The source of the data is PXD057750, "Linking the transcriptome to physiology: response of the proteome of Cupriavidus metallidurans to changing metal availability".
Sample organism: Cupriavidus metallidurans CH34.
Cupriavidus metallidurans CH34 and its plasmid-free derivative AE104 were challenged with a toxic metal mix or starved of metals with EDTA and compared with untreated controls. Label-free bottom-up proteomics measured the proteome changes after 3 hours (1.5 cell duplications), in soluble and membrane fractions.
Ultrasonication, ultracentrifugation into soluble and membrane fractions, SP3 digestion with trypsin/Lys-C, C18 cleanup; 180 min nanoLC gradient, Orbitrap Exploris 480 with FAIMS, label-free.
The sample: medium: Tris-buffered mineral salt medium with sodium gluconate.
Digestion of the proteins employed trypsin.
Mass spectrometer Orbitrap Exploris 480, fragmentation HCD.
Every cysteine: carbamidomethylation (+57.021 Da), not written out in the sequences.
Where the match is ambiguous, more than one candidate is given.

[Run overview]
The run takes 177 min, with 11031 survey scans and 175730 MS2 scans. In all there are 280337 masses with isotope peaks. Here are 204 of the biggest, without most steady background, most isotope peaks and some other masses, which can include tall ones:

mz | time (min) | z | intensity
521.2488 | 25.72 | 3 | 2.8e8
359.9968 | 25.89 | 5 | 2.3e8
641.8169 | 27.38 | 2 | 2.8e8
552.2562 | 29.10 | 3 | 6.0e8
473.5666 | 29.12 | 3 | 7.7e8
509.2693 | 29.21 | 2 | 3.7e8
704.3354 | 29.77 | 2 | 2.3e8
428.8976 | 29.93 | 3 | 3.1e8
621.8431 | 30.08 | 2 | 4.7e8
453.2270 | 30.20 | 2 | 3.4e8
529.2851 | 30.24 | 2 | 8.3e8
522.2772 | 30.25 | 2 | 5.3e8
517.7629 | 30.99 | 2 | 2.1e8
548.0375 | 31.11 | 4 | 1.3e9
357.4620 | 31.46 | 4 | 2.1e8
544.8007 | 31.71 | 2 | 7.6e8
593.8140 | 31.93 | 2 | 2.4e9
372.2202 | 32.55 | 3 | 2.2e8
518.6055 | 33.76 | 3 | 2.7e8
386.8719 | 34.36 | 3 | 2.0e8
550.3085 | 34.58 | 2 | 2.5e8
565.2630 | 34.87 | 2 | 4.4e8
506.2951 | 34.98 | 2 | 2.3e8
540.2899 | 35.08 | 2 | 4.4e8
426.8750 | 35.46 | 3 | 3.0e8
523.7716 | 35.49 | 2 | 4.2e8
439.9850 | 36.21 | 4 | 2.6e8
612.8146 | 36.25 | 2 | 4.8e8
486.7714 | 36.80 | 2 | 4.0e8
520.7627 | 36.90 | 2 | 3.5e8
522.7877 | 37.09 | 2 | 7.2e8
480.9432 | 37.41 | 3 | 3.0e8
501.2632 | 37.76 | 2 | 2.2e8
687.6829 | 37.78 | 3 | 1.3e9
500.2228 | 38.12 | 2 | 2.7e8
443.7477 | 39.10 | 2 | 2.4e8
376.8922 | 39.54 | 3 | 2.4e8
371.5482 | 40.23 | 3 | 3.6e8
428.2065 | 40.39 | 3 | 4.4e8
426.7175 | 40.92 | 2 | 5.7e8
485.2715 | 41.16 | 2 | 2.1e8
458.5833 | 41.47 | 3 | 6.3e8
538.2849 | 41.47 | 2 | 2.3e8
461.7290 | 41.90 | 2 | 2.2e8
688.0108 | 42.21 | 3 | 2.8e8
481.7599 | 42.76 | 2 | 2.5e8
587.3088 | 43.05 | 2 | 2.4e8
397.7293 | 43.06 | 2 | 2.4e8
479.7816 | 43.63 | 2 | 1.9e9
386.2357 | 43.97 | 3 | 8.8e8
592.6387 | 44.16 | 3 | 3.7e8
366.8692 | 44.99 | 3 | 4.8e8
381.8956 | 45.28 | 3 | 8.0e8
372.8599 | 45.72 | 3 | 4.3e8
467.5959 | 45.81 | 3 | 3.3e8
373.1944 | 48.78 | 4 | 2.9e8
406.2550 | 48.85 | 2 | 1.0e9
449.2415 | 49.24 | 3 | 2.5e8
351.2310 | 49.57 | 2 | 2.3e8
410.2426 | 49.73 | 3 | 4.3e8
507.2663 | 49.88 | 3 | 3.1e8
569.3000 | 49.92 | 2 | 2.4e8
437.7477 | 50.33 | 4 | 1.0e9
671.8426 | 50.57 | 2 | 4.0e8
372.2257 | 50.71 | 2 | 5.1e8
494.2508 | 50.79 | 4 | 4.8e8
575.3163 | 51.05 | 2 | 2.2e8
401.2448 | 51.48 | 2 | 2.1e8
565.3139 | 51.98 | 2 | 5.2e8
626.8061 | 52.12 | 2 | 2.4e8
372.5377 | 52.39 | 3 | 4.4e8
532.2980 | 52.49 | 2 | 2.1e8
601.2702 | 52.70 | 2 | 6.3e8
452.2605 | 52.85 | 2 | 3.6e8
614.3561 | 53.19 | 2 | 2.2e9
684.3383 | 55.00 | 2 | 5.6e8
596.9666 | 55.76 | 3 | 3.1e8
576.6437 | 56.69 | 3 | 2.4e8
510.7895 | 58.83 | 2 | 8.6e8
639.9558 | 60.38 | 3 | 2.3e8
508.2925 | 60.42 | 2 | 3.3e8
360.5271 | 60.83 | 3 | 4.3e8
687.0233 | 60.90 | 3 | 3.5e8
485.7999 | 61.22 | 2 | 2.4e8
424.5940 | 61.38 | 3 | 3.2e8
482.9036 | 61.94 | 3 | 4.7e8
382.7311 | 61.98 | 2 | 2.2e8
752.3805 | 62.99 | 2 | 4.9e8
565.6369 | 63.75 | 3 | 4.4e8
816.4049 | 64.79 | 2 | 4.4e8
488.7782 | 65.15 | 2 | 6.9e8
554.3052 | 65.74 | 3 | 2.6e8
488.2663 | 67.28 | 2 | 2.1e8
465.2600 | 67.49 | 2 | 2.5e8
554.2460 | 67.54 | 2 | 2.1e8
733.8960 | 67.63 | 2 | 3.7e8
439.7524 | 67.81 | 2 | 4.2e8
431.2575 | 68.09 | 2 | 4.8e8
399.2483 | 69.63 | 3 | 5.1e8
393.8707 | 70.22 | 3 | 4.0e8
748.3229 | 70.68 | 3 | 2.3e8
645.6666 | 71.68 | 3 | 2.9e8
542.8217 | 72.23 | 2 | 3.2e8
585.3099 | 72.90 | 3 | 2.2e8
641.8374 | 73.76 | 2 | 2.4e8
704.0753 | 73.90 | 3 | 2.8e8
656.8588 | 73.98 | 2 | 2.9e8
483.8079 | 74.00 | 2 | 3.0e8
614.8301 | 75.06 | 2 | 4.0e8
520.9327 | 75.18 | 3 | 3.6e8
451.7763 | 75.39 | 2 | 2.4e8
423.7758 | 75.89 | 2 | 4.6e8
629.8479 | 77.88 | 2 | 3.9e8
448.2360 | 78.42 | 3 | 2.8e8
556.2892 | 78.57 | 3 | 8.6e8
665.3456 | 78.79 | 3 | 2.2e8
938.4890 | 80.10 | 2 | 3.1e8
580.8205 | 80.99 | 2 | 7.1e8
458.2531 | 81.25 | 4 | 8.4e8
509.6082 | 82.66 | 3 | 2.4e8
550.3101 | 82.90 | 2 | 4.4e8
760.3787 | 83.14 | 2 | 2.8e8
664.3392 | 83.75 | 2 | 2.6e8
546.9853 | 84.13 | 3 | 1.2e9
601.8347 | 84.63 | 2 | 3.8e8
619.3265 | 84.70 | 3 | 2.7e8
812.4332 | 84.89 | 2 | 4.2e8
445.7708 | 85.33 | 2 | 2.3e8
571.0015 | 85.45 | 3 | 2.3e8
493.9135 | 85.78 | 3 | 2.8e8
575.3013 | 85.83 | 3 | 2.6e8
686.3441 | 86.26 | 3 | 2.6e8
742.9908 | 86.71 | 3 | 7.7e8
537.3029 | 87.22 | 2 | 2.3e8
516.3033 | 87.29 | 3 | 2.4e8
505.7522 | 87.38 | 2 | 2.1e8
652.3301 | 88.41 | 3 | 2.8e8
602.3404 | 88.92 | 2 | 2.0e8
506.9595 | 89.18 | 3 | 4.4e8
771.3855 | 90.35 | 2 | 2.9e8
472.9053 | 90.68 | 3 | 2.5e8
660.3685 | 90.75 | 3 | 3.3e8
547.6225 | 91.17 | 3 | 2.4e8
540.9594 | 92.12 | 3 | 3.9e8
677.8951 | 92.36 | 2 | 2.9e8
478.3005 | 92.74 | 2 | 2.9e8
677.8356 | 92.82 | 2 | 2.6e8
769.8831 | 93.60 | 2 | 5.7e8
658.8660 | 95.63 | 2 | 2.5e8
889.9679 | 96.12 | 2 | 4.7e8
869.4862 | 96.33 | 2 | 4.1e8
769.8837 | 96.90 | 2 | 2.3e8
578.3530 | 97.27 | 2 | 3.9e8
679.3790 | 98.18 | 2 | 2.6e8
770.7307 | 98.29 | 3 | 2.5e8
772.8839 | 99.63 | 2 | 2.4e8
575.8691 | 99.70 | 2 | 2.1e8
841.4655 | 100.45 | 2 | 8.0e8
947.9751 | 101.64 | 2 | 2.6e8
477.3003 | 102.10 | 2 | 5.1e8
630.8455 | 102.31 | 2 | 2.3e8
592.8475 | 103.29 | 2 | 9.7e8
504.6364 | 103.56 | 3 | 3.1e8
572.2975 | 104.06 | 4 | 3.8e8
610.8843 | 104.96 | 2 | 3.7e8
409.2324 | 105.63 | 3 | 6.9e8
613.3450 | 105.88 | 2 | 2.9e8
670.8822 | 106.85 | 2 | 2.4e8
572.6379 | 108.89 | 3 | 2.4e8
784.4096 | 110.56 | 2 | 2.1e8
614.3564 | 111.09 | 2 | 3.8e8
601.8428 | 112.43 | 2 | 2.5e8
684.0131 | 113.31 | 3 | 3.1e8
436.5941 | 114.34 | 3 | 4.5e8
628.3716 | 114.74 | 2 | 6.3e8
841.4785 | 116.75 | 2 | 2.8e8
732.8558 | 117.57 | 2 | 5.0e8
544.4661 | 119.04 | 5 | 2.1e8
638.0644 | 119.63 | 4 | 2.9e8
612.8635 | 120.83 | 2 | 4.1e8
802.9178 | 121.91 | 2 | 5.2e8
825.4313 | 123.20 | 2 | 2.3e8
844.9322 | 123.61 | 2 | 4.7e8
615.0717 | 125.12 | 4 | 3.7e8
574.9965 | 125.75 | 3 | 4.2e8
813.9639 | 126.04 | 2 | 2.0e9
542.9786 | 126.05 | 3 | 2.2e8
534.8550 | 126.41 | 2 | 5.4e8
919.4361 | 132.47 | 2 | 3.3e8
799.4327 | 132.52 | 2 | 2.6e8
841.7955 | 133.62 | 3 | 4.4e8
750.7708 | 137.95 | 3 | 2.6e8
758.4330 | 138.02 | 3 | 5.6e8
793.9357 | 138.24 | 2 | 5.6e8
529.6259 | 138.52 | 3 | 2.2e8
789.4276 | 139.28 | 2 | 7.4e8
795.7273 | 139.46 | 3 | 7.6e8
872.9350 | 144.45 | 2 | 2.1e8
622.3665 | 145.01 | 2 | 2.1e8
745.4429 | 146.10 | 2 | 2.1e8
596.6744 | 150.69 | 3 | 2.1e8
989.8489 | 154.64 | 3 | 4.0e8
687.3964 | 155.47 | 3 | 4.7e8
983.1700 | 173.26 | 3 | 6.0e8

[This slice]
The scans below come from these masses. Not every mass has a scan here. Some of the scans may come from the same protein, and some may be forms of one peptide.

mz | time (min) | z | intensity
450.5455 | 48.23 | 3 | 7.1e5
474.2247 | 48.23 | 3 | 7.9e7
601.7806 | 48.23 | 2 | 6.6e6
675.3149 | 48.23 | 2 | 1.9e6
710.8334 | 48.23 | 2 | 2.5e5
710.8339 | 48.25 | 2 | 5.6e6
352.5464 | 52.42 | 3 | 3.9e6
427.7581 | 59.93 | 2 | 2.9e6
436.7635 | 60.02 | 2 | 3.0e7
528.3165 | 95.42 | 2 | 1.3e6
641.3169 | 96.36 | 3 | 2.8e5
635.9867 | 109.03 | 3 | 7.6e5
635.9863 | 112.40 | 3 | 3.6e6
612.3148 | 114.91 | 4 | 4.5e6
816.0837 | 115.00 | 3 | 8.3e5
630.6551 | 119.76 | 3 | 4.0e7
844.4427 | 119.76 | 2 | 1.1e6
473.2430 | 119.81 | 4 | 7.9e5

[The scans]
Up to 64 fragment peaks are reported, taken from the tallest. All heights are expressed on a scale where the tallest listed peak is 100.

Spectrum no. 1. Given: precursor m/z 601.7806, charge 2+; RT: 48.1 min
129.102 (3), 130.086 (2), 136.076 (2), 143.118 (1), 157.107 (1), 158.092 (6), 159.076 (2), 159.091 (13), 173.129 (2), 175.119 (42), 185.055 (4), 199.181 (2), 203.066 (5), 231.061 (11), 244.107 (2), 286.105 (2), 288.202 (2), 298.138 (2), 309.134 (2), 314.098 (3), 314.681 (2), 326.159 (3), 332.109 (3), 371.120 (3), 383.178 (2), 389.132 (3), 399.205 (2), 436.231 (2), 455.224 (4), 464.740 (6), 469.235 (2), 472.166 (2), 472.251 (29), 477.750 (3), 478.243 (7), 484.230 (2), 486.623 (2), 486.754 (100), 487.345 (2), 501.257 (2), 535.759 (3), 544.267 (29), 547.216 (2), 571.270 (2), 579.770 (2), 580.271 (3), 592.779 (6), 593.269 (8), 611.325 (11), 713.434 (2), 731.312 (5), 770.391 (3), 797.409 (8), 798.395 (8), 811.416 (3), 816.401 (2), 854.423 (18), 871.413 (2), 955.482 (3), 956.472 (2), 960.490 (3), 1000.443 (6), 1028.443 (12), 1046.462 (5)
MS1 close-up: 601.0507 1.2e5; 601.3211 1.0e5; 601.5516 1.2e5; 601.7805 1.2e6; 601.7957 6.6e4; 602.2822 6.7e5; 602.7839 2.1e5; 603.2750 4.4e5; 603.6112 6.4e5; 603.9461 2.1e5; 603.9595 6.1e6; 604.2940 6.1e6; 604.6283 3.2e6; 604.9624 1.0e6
Sequences that fit: {"DDTGWRPAER": "very strong"}
Protein: Aminotransferase (DegT/DnrJ/EryC1/StrS-family) (Rmet_2724, Q1LJS9)
Fragment annotation: y1 175.119, y4 472.251, y5²⁺ 314.681, y7²⁺ 436.231, y8²⁺ 486.754, y9²⁺ 544.267, b2 231.061, b3 332.109, b4 389.132, b6 731.312, b9 1028.443, y1-H2O 157.107, y1-NH3 158.092, y4-NH3 455.224, y5-NH3 611.325, y6-NH3 797.409, y6-NH3²⁺ 399.205, y7-NH3 854.423, y8-NH3 955.482, y8-H2O²⁺ 477.750, y8-NH3²⁺ 478.243, y9-NH3²⁺ 535.759, b3-H2O 314.098, b4-H2O 371.120, a2 203.066, a9 1000.443, prec-H2O²⁺ 592.779, prec-NH3²⁺ 593.269, TG internal 159.076, GW internal 244.107, PAE internal 298.138, TGWR internal 501.257, immonium W 159.091

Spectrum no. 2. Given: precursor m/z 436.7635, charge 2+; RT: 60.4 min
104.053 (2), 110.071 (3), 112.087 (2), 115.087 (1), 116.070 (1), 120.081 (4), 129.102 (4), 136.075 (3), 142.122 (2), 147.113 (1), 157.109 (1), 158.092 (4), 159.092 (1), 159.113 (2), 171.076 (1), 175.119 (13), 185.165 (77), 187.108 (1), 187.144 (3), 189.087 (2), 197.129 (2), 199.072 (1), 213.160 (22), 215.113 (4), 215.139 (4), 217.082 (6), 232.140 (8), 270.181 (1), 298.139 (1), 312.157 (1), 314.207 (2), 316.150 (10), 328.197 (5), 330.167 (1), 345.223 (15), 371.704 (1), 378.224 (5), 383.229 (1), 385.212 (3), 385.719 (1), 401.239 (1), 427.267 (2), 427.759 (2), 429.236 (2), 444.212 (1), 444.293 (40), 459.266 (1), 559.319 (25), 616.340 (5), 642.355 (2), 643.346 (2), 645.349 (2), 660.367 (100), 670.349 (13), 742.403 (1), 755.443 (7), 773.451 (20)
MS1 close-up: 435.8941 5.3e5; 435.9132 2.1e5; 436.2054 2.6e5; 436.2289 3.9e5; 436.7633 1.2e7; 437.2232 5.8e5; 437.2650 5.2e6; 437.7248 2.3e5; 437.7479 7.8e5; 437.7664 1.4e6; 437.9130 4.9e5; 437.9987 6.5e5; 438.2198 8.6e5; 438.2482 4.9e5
Sequences that fit: {"VLTDVLGR": "very strong"}
Protein: Aminotransferase (DegT/DnrJ/EryC1/StrS-family) (Rmet_2724, Q1LJS9)
Fragment annotation: y1 175.119, y2 232.140, y3 345.223, y4 444.293, y5 559.319, y6 660.367, y7 773.451, b2 213.160, b3 314.207, b4 429.236, y1-H2O 157.109, y1-NH3 158.092, y2-NH3 215.113, y3-NH3 328.197, y4-NH3 427.267, y6-H2O 642.355, y6-NH3 643.346, y7-H2O 755.443, y7-H2O²⁺ 378.224, a2 185.165, a4 401.239, prec-H2O²⁺ 427.759, LT-CO internal 187.144, TD-CO internal 189.087, LT-H2O internal 197.129, TD-H2O internal 199.072, LT internal 215.139, TD internal 217.082, VLG internal 270.181, TDV-H2O internal 298.139, LTD-H2O internal 312.157, TDV internal 316.150, LTD internal 330.167, immonium R-NH3 112.087

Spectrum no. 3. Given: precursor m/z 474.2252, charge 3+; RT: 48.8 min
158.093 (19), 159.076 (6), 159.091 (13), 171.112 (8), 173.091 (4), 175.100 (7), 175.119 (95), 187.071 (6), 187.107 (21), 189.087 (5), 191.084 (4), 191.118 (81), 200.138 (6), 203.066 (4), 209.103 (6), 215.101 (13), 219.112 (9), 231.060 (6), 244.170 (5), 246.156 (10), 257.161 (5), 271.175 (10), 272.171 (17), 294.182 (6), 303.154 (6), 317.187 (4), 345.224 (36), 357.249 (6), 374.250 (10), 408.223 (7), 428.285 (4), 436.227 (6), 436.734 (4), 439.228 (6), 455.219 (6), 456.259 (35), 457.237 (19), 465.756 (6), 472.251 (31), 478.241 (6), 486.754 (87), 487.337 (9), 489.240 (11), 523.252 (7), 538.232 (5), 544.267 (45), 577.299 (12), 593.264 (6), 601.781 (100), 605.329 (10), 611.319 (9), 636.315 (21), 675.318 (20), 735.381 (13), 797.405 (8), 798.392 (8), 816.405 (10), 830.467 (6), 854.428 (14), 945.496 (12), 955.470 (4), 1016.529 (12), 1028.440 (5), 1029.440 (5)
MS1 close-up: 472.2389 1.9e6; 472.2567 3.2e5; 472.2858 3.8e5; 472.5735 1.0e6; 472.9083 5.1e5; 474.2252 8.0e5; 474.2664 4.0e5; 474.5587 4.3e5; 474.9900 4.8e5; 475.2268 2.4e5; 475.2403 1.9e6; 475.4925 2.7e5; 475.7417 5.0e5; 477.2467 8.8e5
Compared with scan 1, the neutral mass is about 218.11 Da heavier. The two peak together, so the shorter may have broken off the longer in the ion source. The peaks in common include that scan's y1, y4, y7²⁺, y8²⁺ and y9²⁺.
Sequences that fit: {"AFDDTGWRPAER": "very strong"}
Protein: Aminotransferase (DegT/DnrJ/EryC1/StrS-family) (Rmet_2724, Q1LJS9)
Fragment annotation: y1 175.119, y4 472.251, y7²⁺ 436.227, y8²⁺ 486.754, y9²⁺ 544.267, y10²⁺ 601.781, y11²⁺ 675.318, b2 219.112, y1-NH3 158.093, y4-NH3 455.219, y5-NH3 611.319, y6-NH3 797.405, y7-NH3 854.428, y8-NH3 955.470, y8-NH3²⁺ 478.241, y10-NH3²⁺ 593.264, b9-NH3 1029.440, a2 191.118, TG internal 159.076, DD-CO internal 203.066, DD internal 231.060, immonium W 159.091

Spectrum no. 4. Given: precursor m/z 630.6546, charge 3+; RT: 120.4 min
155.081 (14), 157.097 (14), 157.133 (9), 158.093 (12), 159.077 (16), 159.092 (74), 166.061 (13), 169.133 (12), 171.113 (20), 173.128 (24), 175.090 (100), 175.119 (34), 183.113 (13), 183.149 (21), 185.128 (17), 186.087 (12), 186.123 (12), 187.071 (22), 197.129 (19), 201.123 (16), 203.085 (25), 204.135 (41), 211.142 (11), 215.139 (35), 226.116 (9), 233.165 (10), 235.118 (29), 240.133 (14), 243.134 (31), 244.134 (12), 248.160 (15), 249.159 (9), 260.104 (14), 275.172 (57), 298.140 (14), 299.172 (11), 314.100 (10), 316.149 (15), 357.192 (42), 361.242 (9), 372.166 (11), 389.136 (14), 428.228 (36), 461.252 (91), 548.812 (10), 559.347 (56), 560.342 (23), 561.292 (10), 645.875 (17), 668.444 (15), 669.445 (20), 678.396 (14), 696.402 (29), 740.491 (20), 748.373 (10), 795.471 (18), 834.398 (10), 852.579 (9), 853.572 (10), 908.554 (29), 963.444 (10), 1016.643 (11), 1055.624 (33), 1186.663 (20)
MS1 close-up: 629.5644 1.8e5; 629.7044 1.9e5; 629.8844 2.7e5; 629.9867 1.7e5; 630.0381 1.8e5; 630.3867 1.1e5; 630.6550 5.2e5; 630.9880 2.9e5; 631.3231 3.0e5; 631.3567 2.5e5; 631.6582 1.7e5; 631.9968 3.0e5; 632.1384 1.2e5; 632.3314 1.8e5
Sequences that fit: {"AMGEDSLMFLVHPTLTK": "very strong"}
Protein: Aminotransferase (DegT/DnrJ/EryC1/StrS-family) (Rmet_2724, Q1LJS9)
Fragment annotation: y2 248.160, y3 361.242, y5 559.347, y6 696.402, y7 795.471, y8 908.554, y9 1055.624, y10 1186.663, b2 203.085, b3 260.104, y6-H2O 678.396, a2 175.090, DSL-H2O internal 298.140, DSL internal 316.149

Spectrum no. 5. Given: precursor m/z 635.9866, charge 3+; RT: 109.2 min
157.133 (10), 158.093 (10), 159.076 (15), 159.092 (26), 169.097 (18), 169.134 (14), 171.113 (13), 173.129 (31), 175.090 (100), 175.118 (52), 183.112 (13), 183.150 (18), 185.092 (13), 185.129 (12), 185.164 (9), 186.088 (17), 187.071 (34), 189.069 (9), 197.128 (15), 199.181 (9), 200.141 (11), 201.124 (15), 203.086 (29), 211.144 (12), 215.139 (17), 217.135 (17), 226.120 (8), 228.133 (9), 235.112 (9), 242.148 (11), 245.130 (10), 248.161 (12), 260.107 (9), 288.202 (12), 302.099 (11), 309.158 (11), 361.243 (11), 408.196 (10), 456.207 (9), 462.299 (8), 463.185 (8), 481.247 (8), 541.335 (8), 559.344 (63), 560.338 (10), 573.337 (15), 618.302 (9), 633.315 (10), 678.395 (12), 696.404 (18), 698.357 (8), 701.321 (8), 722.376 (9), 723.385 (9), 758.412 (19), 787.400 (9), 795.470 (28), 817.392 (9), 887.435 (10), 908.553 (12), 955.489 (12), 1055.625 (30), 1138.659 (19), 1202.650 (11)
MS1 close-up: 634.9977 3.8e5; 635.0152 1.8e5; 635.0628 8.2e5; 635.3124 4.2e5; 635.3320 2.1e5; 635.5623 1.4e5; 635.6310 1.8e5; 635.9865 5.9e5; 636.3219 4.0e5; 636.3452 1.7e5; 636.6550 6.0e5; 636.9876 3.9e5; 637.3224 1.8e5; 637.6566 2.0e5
Relative to scan 4, this peptide measures about 16.00 Da heavier. The peaks in common include scan 4's b3, y2, y3, y5, y6, y7, y8 and y9. Moved by the same mass: that scan's y10 to 1202.650.
Sequences that fit: {"AMGEDSLM[+15.9949]FLVHPTLTK": "very strong"}
Protein: Aminotransferase (DegT/DnrJ/EryC1/StrS-family) (Rmet_2724, Q1LJS9)
Fragment annotation: y2 248.161, y3 361.243, y4 462.299, y5 559.344, y6 696.404, y7 795.470, y8 908.553, y9 1055.625, y10 1202.650, b2 203.086, b3 260.107, y5-H2O 541.335, y6-H2O 678.395, y10-CH4SO 1138.659, a2 175.090, GED internal 302.099, LM[+15.9949]F internal 408.196, DSLM[+15.9949] internal 463.185

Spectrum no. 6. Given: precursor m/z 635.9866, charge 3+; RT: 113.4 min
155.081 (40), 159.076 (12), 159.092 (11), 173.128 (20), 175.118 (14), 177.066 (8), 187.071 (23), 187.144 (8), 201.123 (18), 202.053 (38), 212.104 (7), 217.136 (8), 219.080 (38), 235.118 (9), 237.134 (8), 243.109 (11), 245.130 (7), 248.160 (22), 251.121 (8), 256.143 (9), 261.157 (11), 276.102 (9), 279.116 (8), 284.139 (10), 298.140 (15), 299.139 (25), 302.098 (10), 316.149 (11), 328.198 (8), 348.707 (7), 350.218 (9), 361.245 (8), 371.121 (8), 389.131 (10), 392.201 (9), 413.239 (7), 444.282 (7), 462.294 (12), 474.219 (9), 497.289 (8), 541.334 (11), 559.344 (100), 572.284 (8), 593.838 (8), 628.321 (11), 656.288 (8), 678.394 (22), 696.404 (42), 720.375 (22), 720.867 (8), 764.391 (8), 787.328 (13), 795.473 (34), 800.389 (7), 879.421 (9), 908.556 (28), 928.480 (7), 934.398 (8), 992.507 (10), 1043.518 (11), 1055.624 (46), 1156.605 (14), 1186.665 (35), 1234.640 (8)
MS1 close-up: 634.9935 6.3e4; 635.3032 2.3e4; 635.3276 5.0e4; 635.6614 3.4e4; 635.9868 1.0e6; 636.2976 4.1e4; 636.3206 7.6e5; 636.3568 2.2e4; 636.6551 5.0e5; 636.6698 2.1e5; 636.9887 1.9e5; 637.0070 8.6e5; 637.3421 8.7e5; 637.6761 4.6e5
Same precursor as scan 5, but 4 min later. A modification may sit on another residue here, which would move the fragments between the two sites. Recurring here: scan 5's y2, y3, y4, y5, y6, y7, y8 and y9.
Sequences that fit: {"AM[+15.9949]GEDSLMFLVHPTLTK": "very strong"}
Protein: Aminotransferase (DegT/DnrJ/EryC1/StrS-family) (Rmet_2724, Q1LJS9)
Fragment annotation: y2 248.160, y3 361.245, y4 462.294, y5 559.344, y6 696.404, y6²⁺ 348.707, y7 795.473, y8 908.556, y9 1055.624, y10 1186.665, y10²⁺ 593.838, b2 219.080, b3 276.102, y4-H2O 444.282, y5-H2O 541.334, y6-H2O 678.394, b2-CH4SO 155.081, b3-CH4SO 212.104, b7-CH4SO 656.288, b8-CH4SO 787.328, b9-CH4SO 934.398, GE-CO internal 159.076, SL-CO internal 173.128, GE internal 187.071, SL internal 201.123, LM-CO internal 217.136, HP internal 235.118, VH internal 237.134, LM internal 245.130, MF-CO internal 251.121, MF internal 279.116, DSL-H2O internal 298.140, GED internal 302.098, DSL internal 316.149, LVH internal 350.218, GEDS internal 389.131, LMF internal 392.201, PTLT internal 413.239, FLVH internal 497.289

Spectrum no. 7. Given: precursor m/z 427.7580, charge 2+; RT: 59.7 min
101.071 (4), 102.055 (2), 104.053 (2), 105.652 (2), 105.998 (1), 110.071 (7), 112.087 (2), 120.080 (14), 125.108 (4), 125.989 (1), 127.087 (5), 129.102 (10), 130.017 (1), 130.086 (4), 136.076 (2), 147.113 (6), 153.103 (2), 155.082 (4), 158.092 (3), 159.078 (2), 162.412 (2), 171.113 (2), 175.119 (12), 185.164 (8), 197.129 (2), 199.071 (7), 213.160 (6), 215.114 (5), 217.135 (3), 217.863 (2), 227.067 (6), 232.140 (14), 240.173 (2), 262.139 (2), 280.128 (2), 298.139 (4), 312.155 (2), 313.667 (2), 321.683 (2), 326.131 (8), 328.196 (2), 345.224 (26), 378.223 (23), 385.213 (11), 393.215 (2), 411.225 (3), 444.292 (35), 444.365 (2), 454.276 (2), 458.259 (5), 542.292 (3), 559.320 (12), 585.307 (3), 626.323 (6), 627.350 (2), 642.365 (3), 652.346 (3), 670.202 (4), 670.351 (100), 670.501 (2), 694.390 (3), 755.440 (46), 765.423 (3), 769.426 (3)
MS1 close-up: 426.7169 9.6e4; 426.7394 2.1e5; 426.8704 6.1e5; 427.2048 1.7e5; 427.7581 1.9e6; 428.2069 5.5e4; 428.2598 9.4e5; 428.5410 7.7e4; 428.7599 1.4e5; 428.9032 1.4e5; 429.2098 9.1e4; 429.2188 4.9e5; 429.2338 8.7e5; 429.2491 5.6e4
Relative to scan 2, the neutral mass is about 18.01 Da lighter. The peaks in common include scan 2's b2, y1, y2, y3, y4 and y5. Shifted by that mass: that scan's b4 to 411.225, y7 to 755.440.
Sequences that fit: {"VLT[-18.0106]DVLGR": "strong"}
Protein: Aminotransferase (DegT/DnrJ/EryC1/StrS-family) (Rmet_2724, Q1LJS9)
Fragment annotation: y1 175.119, y2 232.140, y3 345.224, y4 444.292, y5 559.320, y6²⁺ 321.683, y7 755.440, y7²⁺ 378.223, b2 213.160, b4 411.225, y1-NH3 158.092, y2-NH3 215.114, y3-NH3 328.196, y5-NH3 542.292, b4-H2O 393.215, a2 185.164, LG internal 171.113, LT[-18.0106] internal 197.129, T[-18.0106]D internal 199.071, T[-18.0106]DV-H2O internal 280.128, T[-18.0106]DV internal 298.139, LT[-18.0106]D internal 312.155, immonium R-NH3 112.087

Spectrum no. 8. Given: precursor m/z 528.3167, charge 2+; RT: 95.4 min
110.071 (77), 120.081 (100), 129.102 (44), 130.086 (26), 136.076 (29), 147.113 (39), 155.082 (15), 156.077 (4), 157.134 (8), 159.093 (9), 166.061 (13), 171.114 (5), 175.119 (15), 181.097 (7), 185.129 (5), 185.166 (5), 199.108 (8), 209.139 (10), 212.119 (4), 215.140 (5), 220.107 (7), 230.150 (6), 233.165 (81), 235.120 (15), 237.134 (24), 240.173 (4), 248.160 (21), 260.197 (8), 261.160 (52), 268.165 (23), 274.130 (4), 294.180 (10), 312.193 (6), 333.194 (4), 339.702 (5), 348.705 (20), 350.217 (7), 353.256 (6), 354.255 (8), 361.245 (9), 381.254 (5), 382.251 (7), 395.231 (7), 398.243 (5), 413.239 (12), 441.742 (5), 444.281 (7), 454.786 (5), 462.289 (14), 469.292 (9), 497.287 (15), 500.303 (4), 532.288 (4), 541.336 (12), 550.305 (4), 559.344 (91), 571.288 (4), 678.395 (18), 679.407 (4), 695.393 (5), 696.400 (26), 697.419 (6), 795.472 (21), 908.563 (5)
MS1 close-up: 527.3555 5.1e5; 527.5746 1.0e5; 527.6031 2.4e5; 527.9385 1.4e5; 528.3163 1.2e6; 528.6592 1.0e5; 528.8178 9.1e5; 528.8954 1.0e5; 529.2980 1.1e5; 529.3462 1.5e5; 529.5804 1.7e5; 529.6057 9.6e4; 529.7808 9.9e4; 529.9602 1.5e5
Against scan 4, this peptide measures about 834.32 Da lighter. The peaks in common include scan 4's y2, y3, y5, y6, y7 and y8.
Sequences that fit: {"FLVHPTLTK": "very strong"}
Protein: Aminotransferase (DegT/DnrJ/EryC1/StrS-family) (Rmet_2724, Q1LJS9)
Fragment annotation: y1 147.113, y2 248.160, y3 361.245, y4 462.289, y5 559.344, y6 696.400, y6²⁺ 348.705, y7 795.472, y7²⁺ 398.243, y8 908.563, y8²⁺ 454.786, b2 261.160, b4 497.287, b6 695.393, y1-H2O 129.102, y1-NH3 130.086, y2-H2O 230.150, y4-H2O 444.281, y5-H2O 541.336, y6-H2O 678.395, y6-H2O²⁺ 339.702, a2 233.165, a4 469.292, PT-CO internal 171.114, PT-H2O internal 181.097, PT internal 199.108, VH-CO internal 209.139, TL internal 215.140, HP internal 235.120, VH internal 237.134, PTL-H2O internal 294.180, PTL internal 312.193, LVH internal 350.217, PTLT internal 413.239, immonium H 110.071, immonium F 120.081

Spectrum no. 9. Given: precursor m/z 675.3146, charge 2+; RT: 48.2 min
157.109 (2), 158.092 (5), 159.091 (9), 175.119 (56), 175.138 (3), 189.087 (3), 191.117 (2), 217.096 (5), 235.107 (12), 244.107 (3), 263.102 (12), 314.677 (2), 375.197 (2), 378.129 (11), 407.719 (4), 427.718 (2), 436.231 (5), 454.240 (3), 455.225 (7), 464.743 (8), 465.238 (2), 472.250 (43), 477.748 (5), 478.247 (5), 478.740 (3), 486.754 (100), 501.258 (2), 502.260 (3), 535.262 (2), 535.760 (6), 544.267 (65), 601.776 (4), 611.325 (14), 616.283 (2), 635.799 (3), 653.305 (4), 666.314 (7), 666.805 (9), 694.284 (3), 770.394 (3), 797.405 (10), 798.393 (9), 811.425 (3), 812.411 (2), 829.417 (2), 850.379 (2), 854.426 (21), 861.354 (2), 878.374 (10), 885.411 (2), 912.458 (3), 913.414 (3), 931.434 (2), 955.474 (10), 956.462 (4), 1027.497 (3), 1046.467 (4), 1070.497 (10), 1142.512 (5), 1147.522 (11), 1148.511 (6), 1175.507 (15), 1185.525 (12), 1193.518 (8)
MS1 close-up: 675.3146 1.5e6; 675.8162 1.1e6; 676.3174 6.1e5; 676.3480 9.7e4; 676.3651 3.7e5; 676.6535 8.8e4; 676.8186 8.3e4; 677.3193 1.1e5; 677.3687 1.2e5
Compared with scan 3, the neutral mass is about 71.04 Da lighter. The two peak together, so the shorter may have broken off the longer in the ion source. Shared peaks include scan 3's y1, y4, y7²⁺, y8²⁺, y9²⁺ and y10²⁺.
Sequences that fit: {"FDDTGWRPAER": "very strong"}
Protein: Aminotransferase (DegT/DnrJ/EryC1/StrS-family) (Rmet_2724, Q1LJS9)
Fragment annotation: y1 175.119, y3 375.197, y4 472.250, y5²⁺ 314.677, y6²⁺ 407.719, y7²⁺ 436.231, y8²⁺ 486.754, y9²⁺ 544.267, y10²⁺ 601.776, b2 263.102, b3 378.129, b7 878.374, b9 1046.467, b10 1175.507, y1-H2O 157.109, y1-NH3 158.092, y4-H2O 454.240, y4-NH3 455.225, y5-NH3 611.325, y6-NH3 797.405, y7-NH3 854.426, y7-NH3²⁺ 427.718, y8-NH3 955.474, y8-H2O²⁺ 477.748, y9-NH3 1070.497, y9-H2O²⁺ 535.262, y10-NH3 1185.525, b7-NH3 861.354, a2 235.107, a7 850.379, a10 1147.522, prec-H2O²⁺ 666.314, prec-NH3²⁺ 666.805, GW internal 244.107, TGWR internal 501.258, immonium W 159.091, y8-H2O²⁺ iso1 478.247

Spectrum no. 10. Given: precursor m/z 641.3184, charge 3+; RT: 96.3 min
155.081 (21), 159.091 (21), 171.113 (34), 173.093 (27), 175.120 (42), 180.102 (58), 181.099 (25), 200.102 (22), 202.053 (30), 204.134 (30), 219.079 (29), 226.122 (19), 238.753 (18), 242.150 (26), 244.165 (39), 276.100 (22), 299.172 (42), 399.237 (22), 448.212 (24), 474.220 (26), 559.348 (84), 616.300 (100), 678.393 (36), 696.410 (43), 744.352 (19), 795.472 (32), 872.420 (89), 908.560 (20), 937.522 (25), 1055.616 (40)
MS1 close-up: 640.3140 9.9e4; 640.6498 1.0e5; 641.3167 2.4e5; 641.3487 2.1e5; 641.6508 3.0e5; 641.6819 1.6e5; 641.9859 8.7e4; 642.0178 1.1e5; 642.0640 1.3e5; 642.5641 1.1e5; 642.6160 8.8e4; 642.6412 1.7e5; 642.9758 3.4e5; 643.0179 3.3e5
Against scan 5, the neutral mass is about 16.00 Da heavier. The peaks in common include scan 5's y5, y6, y7, y8 and y9. Shifted by that mass: scan 5's b2 to 219.079, b3 to 276.100.
Sequences that fit: {"AM[+15.9949]GEDSLM[+15.9949]FLVHPTLTK": "strong"}
Protein: Aminotransferase (DegT/DnrJ/EryC1/StrS-family) (Rmet_2724, Q1LJS9)
Fragment annotation: y5 559.348, y6 696.410, y7 795.472, y8 908.560, y9 1055.616, b2 219.079, b3 276.100, y6-H2O 678.393, b2-CH4SO 155.081

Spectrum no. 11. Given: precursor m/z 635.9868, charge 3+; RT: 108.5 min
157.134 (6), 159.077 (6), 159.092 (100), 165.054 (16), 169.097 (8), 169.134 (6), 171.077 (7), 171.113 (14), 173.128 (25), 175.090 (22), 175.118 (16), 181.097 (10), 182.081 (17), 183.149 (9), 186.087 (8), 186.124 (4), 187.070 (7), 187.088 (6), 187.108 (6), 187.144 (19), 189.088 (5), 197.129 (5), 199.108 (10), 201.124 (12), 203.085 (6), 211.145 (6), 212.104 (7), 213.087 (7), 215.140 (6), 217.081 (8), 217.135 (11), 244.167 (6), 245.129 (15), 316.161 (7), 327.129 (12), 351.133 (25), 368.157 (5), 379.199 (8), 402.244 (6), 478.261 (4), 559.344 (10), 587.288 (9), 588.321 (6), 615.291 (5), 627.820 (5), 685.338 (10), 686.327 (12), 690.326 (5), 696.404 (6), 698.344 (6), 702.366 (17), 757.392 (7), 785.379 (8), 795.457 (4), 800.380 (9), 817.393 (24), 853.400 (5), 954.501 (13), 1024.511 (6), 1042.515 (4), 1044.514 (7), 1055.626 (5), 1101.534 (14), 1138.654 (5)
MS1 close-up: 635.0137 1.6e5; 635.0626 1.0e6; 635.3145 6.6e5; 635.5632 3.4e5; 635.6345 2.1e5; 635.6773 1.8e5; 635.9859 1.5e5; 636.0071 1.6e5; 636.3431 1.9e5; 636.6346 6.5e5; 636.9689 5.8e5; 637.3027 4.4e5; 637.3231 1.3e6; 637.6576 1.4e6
Same precursor as scan 5. Shared peaks include that scan's b2, y5, y6 and y9.
Sequences that fit: {"AMGEDSLM[+15.9949]FLVHPTLTK": "strong"}
Protein: Aminotransferase (DegT/DnrJ/EryC1/StrS-family) (Rmet_2724, Q1LJS9)
Fragment annotation: y5 559.344, y6 696.404, y9 1055.626, b2 203.085, a2 175.090

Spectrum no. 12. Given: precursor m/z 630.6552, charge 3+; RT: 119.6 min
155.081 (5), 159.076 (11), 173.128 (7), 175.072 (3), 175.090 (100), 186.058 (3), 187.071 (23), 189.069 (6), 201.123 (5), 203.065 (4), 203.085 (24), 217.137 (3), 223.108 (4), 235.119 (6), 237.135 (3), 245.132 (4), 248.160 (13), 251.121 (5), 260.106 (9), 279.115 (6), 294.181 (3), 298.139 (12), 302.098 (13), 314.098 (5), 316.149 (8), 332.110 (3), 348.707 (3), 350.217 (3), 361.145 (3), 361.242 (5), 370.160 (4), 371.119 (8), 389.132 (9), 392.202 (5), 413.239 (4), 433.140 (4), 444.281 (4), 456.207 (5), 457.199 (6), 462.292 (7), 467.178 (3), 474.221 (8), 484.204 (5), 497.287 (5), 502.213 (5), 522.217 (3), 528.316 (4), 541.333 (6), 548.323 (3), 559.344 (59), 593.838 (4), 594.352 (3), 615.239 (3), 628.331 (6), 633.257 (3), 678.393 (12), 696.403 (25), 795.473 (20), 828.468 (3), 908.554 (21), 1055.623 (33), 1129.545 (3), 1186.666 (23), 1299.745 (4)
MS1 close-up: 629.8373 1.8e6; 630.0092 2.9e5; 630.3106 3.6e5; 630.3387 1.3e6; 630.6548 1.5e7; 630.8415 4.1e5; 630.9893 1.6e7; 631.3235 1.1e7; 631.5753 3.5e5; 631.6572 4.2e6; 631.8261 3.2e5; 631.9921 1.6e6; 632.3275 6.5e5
The same precursor as scan 4. Recurring here: scan 4's y2, y3, y5, y6, y7, y8, y9 and y10.
Sequences that fit: {"AMGEDSLMFLVHPTLTK": "very strong"}
Protein: Aminotransferase (DegT/DnrJ/EryC1/StrS-family) (Rmet_2724, Q1LJS9)
Fragment annotation: y2 248.160, y3 361.242, y4 462.292, y5 559.344, y6 696.403, y6²⁺ 348.707, y7 795.473, y8 908.554, y9 1055.623, y9²⁺ 528.316, y10 1186.666, y10²⁺ 593.838, y11 1299.745, b2 203.085, b3 260.106, y4-H2O 444.281, y5-H2O 541.333, y6-H2O 678.393, a2 175.090, GE-CO internal 159.076, SL-CO internal 173.128, DS-CO internal 175.072, GE internal 187.071, MG internal 189.069, SL internal 201.123, DS internal 203.065, LM-CO internal 217.137, HP internal 235.119, VH internal 237.135, LM internal 245.132, MF-CO internal 251.121, MF internal 279.115, DSL-H2O internal 298.139, GED internal 302.098, EDS-H2O internal 314.098, DSL internal 316.149, EDS internal 332.110, LVH internal 350.217, GEDS internal 389.132, LMF internal 392.202, PTLT internal 413.239, MGED internal 433.140, FLVH internal 497.287

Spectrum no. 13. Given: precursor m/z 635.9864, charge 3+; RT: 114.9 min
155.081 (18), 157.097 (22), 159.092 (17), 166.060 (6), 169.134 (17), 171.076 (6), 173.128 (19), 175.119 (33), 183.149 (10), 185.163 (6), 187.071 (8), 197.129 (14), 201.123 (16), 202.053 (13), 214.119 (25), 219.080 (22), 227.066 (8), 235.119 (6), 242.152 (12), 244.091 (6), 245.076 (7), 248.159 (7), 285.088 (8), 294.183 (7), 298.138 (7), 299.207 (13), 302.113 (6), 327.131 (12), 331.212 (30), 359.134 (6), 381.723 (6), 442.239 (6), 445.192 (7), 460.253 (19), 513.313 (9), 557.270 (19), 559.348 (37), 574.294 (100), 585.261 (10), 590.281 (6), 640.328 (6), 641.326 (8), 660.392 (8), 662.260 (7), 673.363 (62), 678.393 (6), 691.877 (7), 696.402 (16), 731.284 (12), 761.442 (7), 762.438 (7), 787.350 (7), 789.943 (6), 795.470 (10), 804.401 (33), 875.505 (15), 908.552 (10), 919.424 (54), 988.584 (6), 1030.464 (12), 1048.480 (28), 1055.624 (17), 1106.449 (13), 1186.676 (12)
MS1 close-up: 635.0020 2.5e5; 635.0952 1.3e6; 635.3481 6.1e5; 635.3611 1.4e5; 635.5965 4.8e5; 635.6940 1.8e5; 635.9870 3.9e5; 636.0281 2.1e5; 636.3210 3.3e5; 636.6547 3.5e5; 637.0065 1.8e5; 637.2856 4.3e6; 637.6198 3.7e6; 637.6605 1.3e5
Same precursor as scan 5, but 6 min later. A modification may sit on another residue here, which would move the fragments between the two sites. Shared peaks include scan 5's y2, y5, y6, y7, y8 and y9.
Sequences that fit: {"AM[+15.9949]GEDSLMFLVHPTLTK": "strong"}
Protein: Aminotransferase (DegT/DnrJ/EryC1/StrS-family) (Rmet_2724, Q1LJS9)
Fragment annotation: y2 248.159, y5 559.348, y6 696.402, y7 795.470, y8 908.552, y9 1055.624, y10 1186.676, b2 219.080, y6-H2O 678.393, b2-CH4SO 155.081

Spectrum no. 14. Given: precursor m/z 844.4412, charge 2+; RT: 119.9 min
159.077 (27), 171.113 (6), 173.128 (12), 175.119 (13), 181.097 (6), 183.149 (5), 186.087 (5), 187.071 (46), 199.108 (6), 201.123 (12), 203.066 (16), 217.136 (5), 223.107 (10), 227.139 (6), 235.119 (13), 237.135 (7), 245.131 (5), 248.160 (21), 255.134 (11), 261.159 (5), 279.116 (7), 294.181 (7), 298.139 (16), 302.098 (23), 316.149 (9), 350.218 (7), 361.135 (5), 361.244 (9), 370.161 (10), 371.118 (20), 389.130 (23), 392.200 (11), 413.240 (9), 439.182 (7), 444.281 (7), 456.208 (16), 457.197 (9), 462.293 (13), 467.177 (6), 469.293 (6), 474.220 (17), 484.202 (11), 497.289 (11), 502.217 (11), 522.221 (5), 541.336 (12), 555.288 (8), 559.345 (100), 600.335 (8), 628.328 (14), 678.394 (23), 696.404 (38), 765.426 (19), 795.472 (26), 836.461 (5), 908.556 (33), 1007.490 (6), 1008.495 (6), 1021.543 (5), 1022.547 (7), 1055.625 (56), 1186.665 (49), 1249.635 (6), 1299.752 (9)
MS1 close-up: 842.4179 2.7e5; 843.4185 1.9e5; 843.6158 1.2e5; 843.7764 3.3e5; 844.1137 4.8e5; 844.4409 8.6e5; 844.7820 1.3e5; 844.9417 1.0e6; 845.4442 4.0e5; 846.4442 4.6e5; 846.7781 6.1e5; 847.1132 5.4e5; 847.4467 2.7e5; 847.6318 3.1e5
Relative to scan 4, the neutral mass is about 202.07 Da lighter. Recurring here: that scan's y2, y3, y5, y6, y7, y8, y9 and y10.
Sequences that fit: {"GEDSLMFLVHPTLTK": "very strong"}
Protein: Aminotransferase (DegT/DnrJ/EryC1/StrS-family) (Rmet_2724, Q1LJS9)
Fragment annotation: y2 248.160, y3 361.244, y4 462.293, y5 559.345, y6 696.404, y7 795.472, y8 908.556, y9 1055.625, y10 1186.665, y11 1299.752, b2 187.071, b3 302.098, b4 389.130, b5 502.217, y4-H2O 444.281, y5-H2O 541.336, y6-H2O 678.394, b4-H2O 371.118, b5-H2O 484.202, a2 159.077, a4 361.135, a5 474.220, PT-CO internal 171.113, SL-CO internal 173.128, PT-H2O internal 181.097, PT internal 199.108, SL internal 201.123, DS internal 203.066, LM-CO internal 217.136, HP internal 235.119, VH internal 237.135, LM internal 245.131, FL internal 261.159, MF internal 279.116, DSL-H2O internal 298.139, DSL internal 316.149, LVH internal 350.218, LMF internal 392.200, PTLT internal 413.240, FLVH internal 497.289

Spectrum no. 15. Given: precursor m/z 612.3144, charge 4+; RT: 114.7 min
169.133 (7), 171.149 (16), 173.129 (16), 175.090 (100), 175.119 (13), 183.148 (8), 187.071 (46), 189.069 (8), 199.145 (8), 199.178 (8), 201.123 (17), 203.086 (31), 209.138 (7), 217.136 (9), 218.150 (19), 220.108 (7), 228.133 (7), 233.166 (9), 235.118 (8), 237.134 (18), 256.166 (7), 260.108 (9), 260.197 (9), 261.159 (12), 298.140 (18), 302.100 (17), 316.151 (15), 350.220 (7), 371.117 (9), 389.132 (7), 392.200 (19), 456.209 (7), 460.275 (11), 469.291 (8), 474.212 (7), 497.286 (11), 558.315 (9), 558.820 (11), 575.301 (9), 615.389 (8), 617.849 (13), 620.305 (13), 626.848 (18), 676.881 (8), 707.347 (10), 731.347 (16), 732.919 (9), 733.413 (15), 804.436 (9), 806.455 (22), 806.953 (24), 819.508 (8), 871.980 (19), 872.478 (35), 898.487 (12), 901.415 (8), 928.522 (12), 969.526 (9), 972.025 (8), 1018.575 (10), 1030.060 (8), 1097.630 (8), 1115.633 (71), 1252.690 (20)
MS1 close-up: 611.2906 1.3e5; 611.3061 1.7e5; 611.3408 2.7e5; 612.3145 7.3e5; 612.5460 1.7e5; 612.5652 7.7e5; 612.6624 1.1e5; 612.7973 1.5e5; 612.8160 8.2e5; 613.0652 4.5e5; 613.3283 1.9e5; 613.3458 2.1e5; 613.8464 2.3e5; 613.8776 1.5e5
Against scan 12, the neutral mass is about 556.28 Da heavier. Recurring here: scan 12's b2 and b3. Moved by the same mass, divided by the ion's charge: scan 12's y2 to 804.436 (y7 here), y4 to 1018.575 (y9 here), y5 to 1115.633 (y10 here), y6 to 1252.690 (y11 here), y6²⁺ to 626.848 (y11²⁺ here).
Sequences that fit: {"AMGEDSLMFLVHPTLTKDEIAK": "very strong"}
Protein: Aminotransferase (DegT/DnrJ/EryC1/StrS-family) (Rmet_2724, Q1LJS9)
Fragment annotation: y2 218.150, y4 460.275, y5 575.301, y7 804.436, y9 1018.575, y10 1115.633, y10²⁺ 558.315, y11 1252.690, y11²⁺ 626.848, y13²⁺ 732.919, y14²⁺ 806.455, y15²⁺ 871.980, y16²⁺ 928.522, y17²⁺ 972.025, b2 203.086, b3 260.108, y2-NH3 201.123, y10-H2O 1097.630, y11-H2O²⁺ 617.849, a2 175.090, GE internal 187.071, MG internal 189.069, VH-CO internal 209.138, FL-CO internal 233.166, HP internal 235.118, VH internal 237.134, FL internal 261.159, DSL-H2O internal 298.140, GED internal 302.100, DSL internal 316.151, LVH internal 350.220, GEDS internal 389.132, LMF internal 392.200, FLVH internal 497.286, y10²⁺ iso1 558.820, y14²⁺ iso1 806.953, y15²⁺ iso1 872.478

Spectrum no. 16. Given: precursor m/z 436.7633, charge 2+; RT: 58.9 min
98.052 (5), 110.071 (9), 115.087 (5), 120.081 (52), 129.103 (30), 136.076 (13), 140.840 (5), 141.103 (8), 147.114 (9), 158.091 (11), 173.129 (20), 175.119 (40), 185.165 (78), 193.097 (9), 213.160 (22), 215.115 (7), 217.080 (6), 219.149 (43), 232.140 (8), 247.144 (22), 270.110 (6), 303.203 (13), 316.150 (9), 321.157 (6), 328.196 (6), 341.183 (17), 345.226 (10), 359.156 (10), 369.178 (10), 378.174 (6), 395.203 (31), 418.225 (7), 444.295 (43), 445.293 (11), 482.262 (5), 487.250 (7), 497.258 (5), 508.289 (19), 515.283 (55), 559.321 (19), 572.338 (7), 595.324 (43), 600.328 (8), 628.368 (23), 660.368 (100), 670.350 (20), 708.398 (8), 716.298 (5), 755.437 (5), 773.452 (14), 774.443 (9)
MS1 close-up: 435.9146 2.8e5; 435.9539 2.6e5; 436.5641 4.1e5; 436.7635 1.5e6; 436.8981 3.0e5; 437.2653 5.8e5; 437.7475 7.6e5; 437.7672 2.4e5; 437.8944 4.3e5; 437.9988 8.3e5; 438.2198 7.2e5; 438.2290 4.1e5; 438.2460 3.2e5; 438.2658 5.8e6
Same precursor as scan 2, but 2 min earlier. Recurring here: scan 2's b2, y1, y2, y3, y4, y5, y6 and y7.
Sequences that fit: {"VLTDVLGR": "very strong"}
Protein: Aminotransferase (DegT/DnrJ/EryC1/StrS-family) (Rmet_2724, Q1LJS9)
Fragment annotation: y1 175.119, y2 232.140, y3 345.226, y4 444.295, y5 559.321, y6 660.368, y7 773.452, b2 213.160, y1-NH3 158.091, y2-NH3 215.115, y3-NH3 328.196, y7-H2O 755.437, a2 185.165, TDV internal 316.150

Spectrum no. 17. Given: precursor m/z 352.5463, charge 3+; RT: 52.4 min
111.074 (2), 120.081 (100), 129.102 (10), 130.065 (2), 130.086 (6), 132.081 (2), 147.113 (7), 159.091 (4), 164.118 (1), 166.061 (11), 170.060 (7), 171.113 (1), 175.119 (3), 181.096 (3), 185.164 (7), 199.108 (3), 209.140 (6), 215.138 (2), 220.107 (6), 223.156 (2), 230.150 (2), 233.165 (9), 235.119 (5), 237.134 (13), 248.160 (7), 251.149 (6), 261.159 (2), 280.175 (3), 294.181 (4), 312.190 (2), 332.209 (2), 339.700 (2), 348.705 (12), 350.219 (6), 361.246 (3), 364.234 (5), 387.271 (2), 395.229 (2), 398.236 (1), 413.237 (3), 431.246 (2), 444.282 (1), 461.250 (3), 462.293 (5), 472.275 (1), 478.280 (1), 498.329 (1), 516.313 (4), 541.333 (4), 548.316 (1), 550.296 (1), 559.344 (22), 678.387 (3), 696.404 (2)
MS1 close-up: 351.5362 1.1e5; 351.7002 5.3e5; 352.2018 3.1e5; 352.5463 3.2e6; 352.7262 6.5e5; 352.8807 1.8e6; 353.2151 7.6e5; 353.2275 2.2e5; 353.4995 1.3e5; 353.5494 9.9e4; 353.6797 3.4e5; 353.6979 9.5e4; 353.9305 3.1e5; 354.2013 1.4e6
The same neutral mass as scan 8, in a different charge state, but 43 min earlier. The peaks in common include scan 8's y1, y2, y3, y4, y5, y6, y6²⁺ and y7²⁺.
Sequences that fit: {"FLVHPTLTK": "very strong"}
Protein: Aminotransferase (DegT/DnrJ/EryC1/StrS-family) (Rmet_2724, Q1LJS9)
Fragment annotation: y1 147.113, y2 248.160, y3 361.246, y4 462.293, y5 559.344, y5²⁺ 280.175, y6 696.404, y6²⁺ 348.705, y7²⁺ 398.236, b2 261.159, y1-H2O 129.102, y1-NH3 130.086, y2-H2O 230.150, y4-H2O 444.282, y5-H2O 541.333, y6-H2O 678.387, y6-H2O²⁺ 339.700, a2 233.165, PT-CO internal 171.113, PT-H2O internal 181.096, PT internal 199.108, VH-CO internal 209.140, TL internal 215.138, HP internal 235.119, VH internal 237.134, PTL-H2O internal 294.181, PTL internal 312.190, LVH internal 350.219, PTLT internal 413.237, immonium F 120.081

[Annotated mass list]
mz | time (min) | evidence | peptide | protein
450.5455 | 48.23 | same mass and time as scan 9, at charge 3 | FDDTGWRPAER | Aminotransferase (DegT/DnrJ/EryC1/StrS-family) (Q1LJS9)
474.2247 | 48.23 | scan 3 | AFDDTGWRPAER | Aminotransferase (DegT/DnrJ/EryC1/StrS-family) (Q1LJS9)
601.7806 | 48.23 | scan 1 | DDTGWRPAER | Aminotransferase (DegT/DnrJ/EryC1/StrS-family) (Q1LJS9)
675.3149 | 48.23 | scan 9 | FDDTGWRPAER | Aminotransferase (DegT/DnrJ/EryC1/StrS-family) (Q1LJS9)
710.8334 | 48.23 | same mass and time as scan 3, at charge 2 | AFDDTGWRPAER | Aminotransferase (DegT/DnrJ/EryC1/StrS-family) (Q1LJS9)
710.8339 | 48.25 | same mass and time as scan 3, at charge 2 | AFDDTGWRPAER | Aminotransferase (DegT/DnrJ/EryC1/StrS-family) (Q1LJS9)
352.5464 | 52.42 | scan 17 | FLVHPTLTK | Aminotransferase (DegT/DnrJ/EryC1/StrS-family) (Q1LJS9)
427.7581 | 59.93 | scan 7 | VLT[-18.0106]DVLGR | Aminotransferase (DegT/DnrJ/EryC1/StrS-family) (Q1LJS9)
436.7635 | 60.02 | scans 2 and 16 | VLTDVLGR | Aminotransferase (DegT/DnrJ/EryC1/StrS-family) (Q1LJS9)
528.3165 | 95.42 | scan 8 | FLVHPTLTK | Aminotransferase (DegT/DnrJ/EryC1/StrS-family) (Q1LJS9)
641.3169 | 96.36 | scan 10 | AM[+15.9949]GEDSLM[+15.9949]FLVHPTLTK | Aminotransferase (DegT/DnrJ/EryC1/StrS-family) (Q1LJS9)
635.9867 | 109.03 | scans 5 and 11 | AMGEDSLM[+15.9949]FLVHPTLTK | Aminotransferase (DegT/DnrJ/EryC1/StrS-family) (Q1LJS9)
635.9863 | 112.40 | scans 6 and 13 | AM[+15.9949]GEDSLMFLVHPTLTK | Aminotransferase (DegT/DnrJ/EryC1/StrS-family) (Q1LJS9)
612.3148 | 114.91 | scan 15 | AMGEDSLMFLVHPTLTKDEIAK | Aminotransferase (DegT/DnrJ/EryC1/StrS-family) (Q1LJS9)
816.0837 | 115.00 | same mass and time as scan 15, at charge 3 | AMGEDSLMFLVHPTLTKDEIAK | Aminotransferase (DegT/DnrJ/EryC1/StrS-family) (Q1LJS9)
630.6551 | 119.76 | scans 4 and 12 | AMGEDSLMFLVHPTLTK | Aminotransferase (DegT/DnrJ/EryC1/StrS-family) (Q1LJS9)
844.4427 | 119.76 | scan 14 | GEDSLMFLVHPTLTK | Aminotransferase (DegT/DnrJ/EryC1/StrS-family) (Q1LJS9)
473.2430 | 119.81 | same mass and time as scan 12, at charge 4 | AMGEDSLMFLVHPTLTK | Aminotransferase (DegT/DnrJ/EryC1/StrS-family) (Q1LJS9)

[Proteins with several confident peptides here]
- Scans 1, 2, 3, 4, 5, 6, 7, 8, 9, 10, 11, 12, 13, 14, 15, 16 and 17: 8 peptides of Aminotransferase (DegT/DnrJ/EryC1/StrS-family) (Rmet_2724, Q1LJS9). These scans cover residues 339-350, 356-377 and 381-388 of its 391 residues.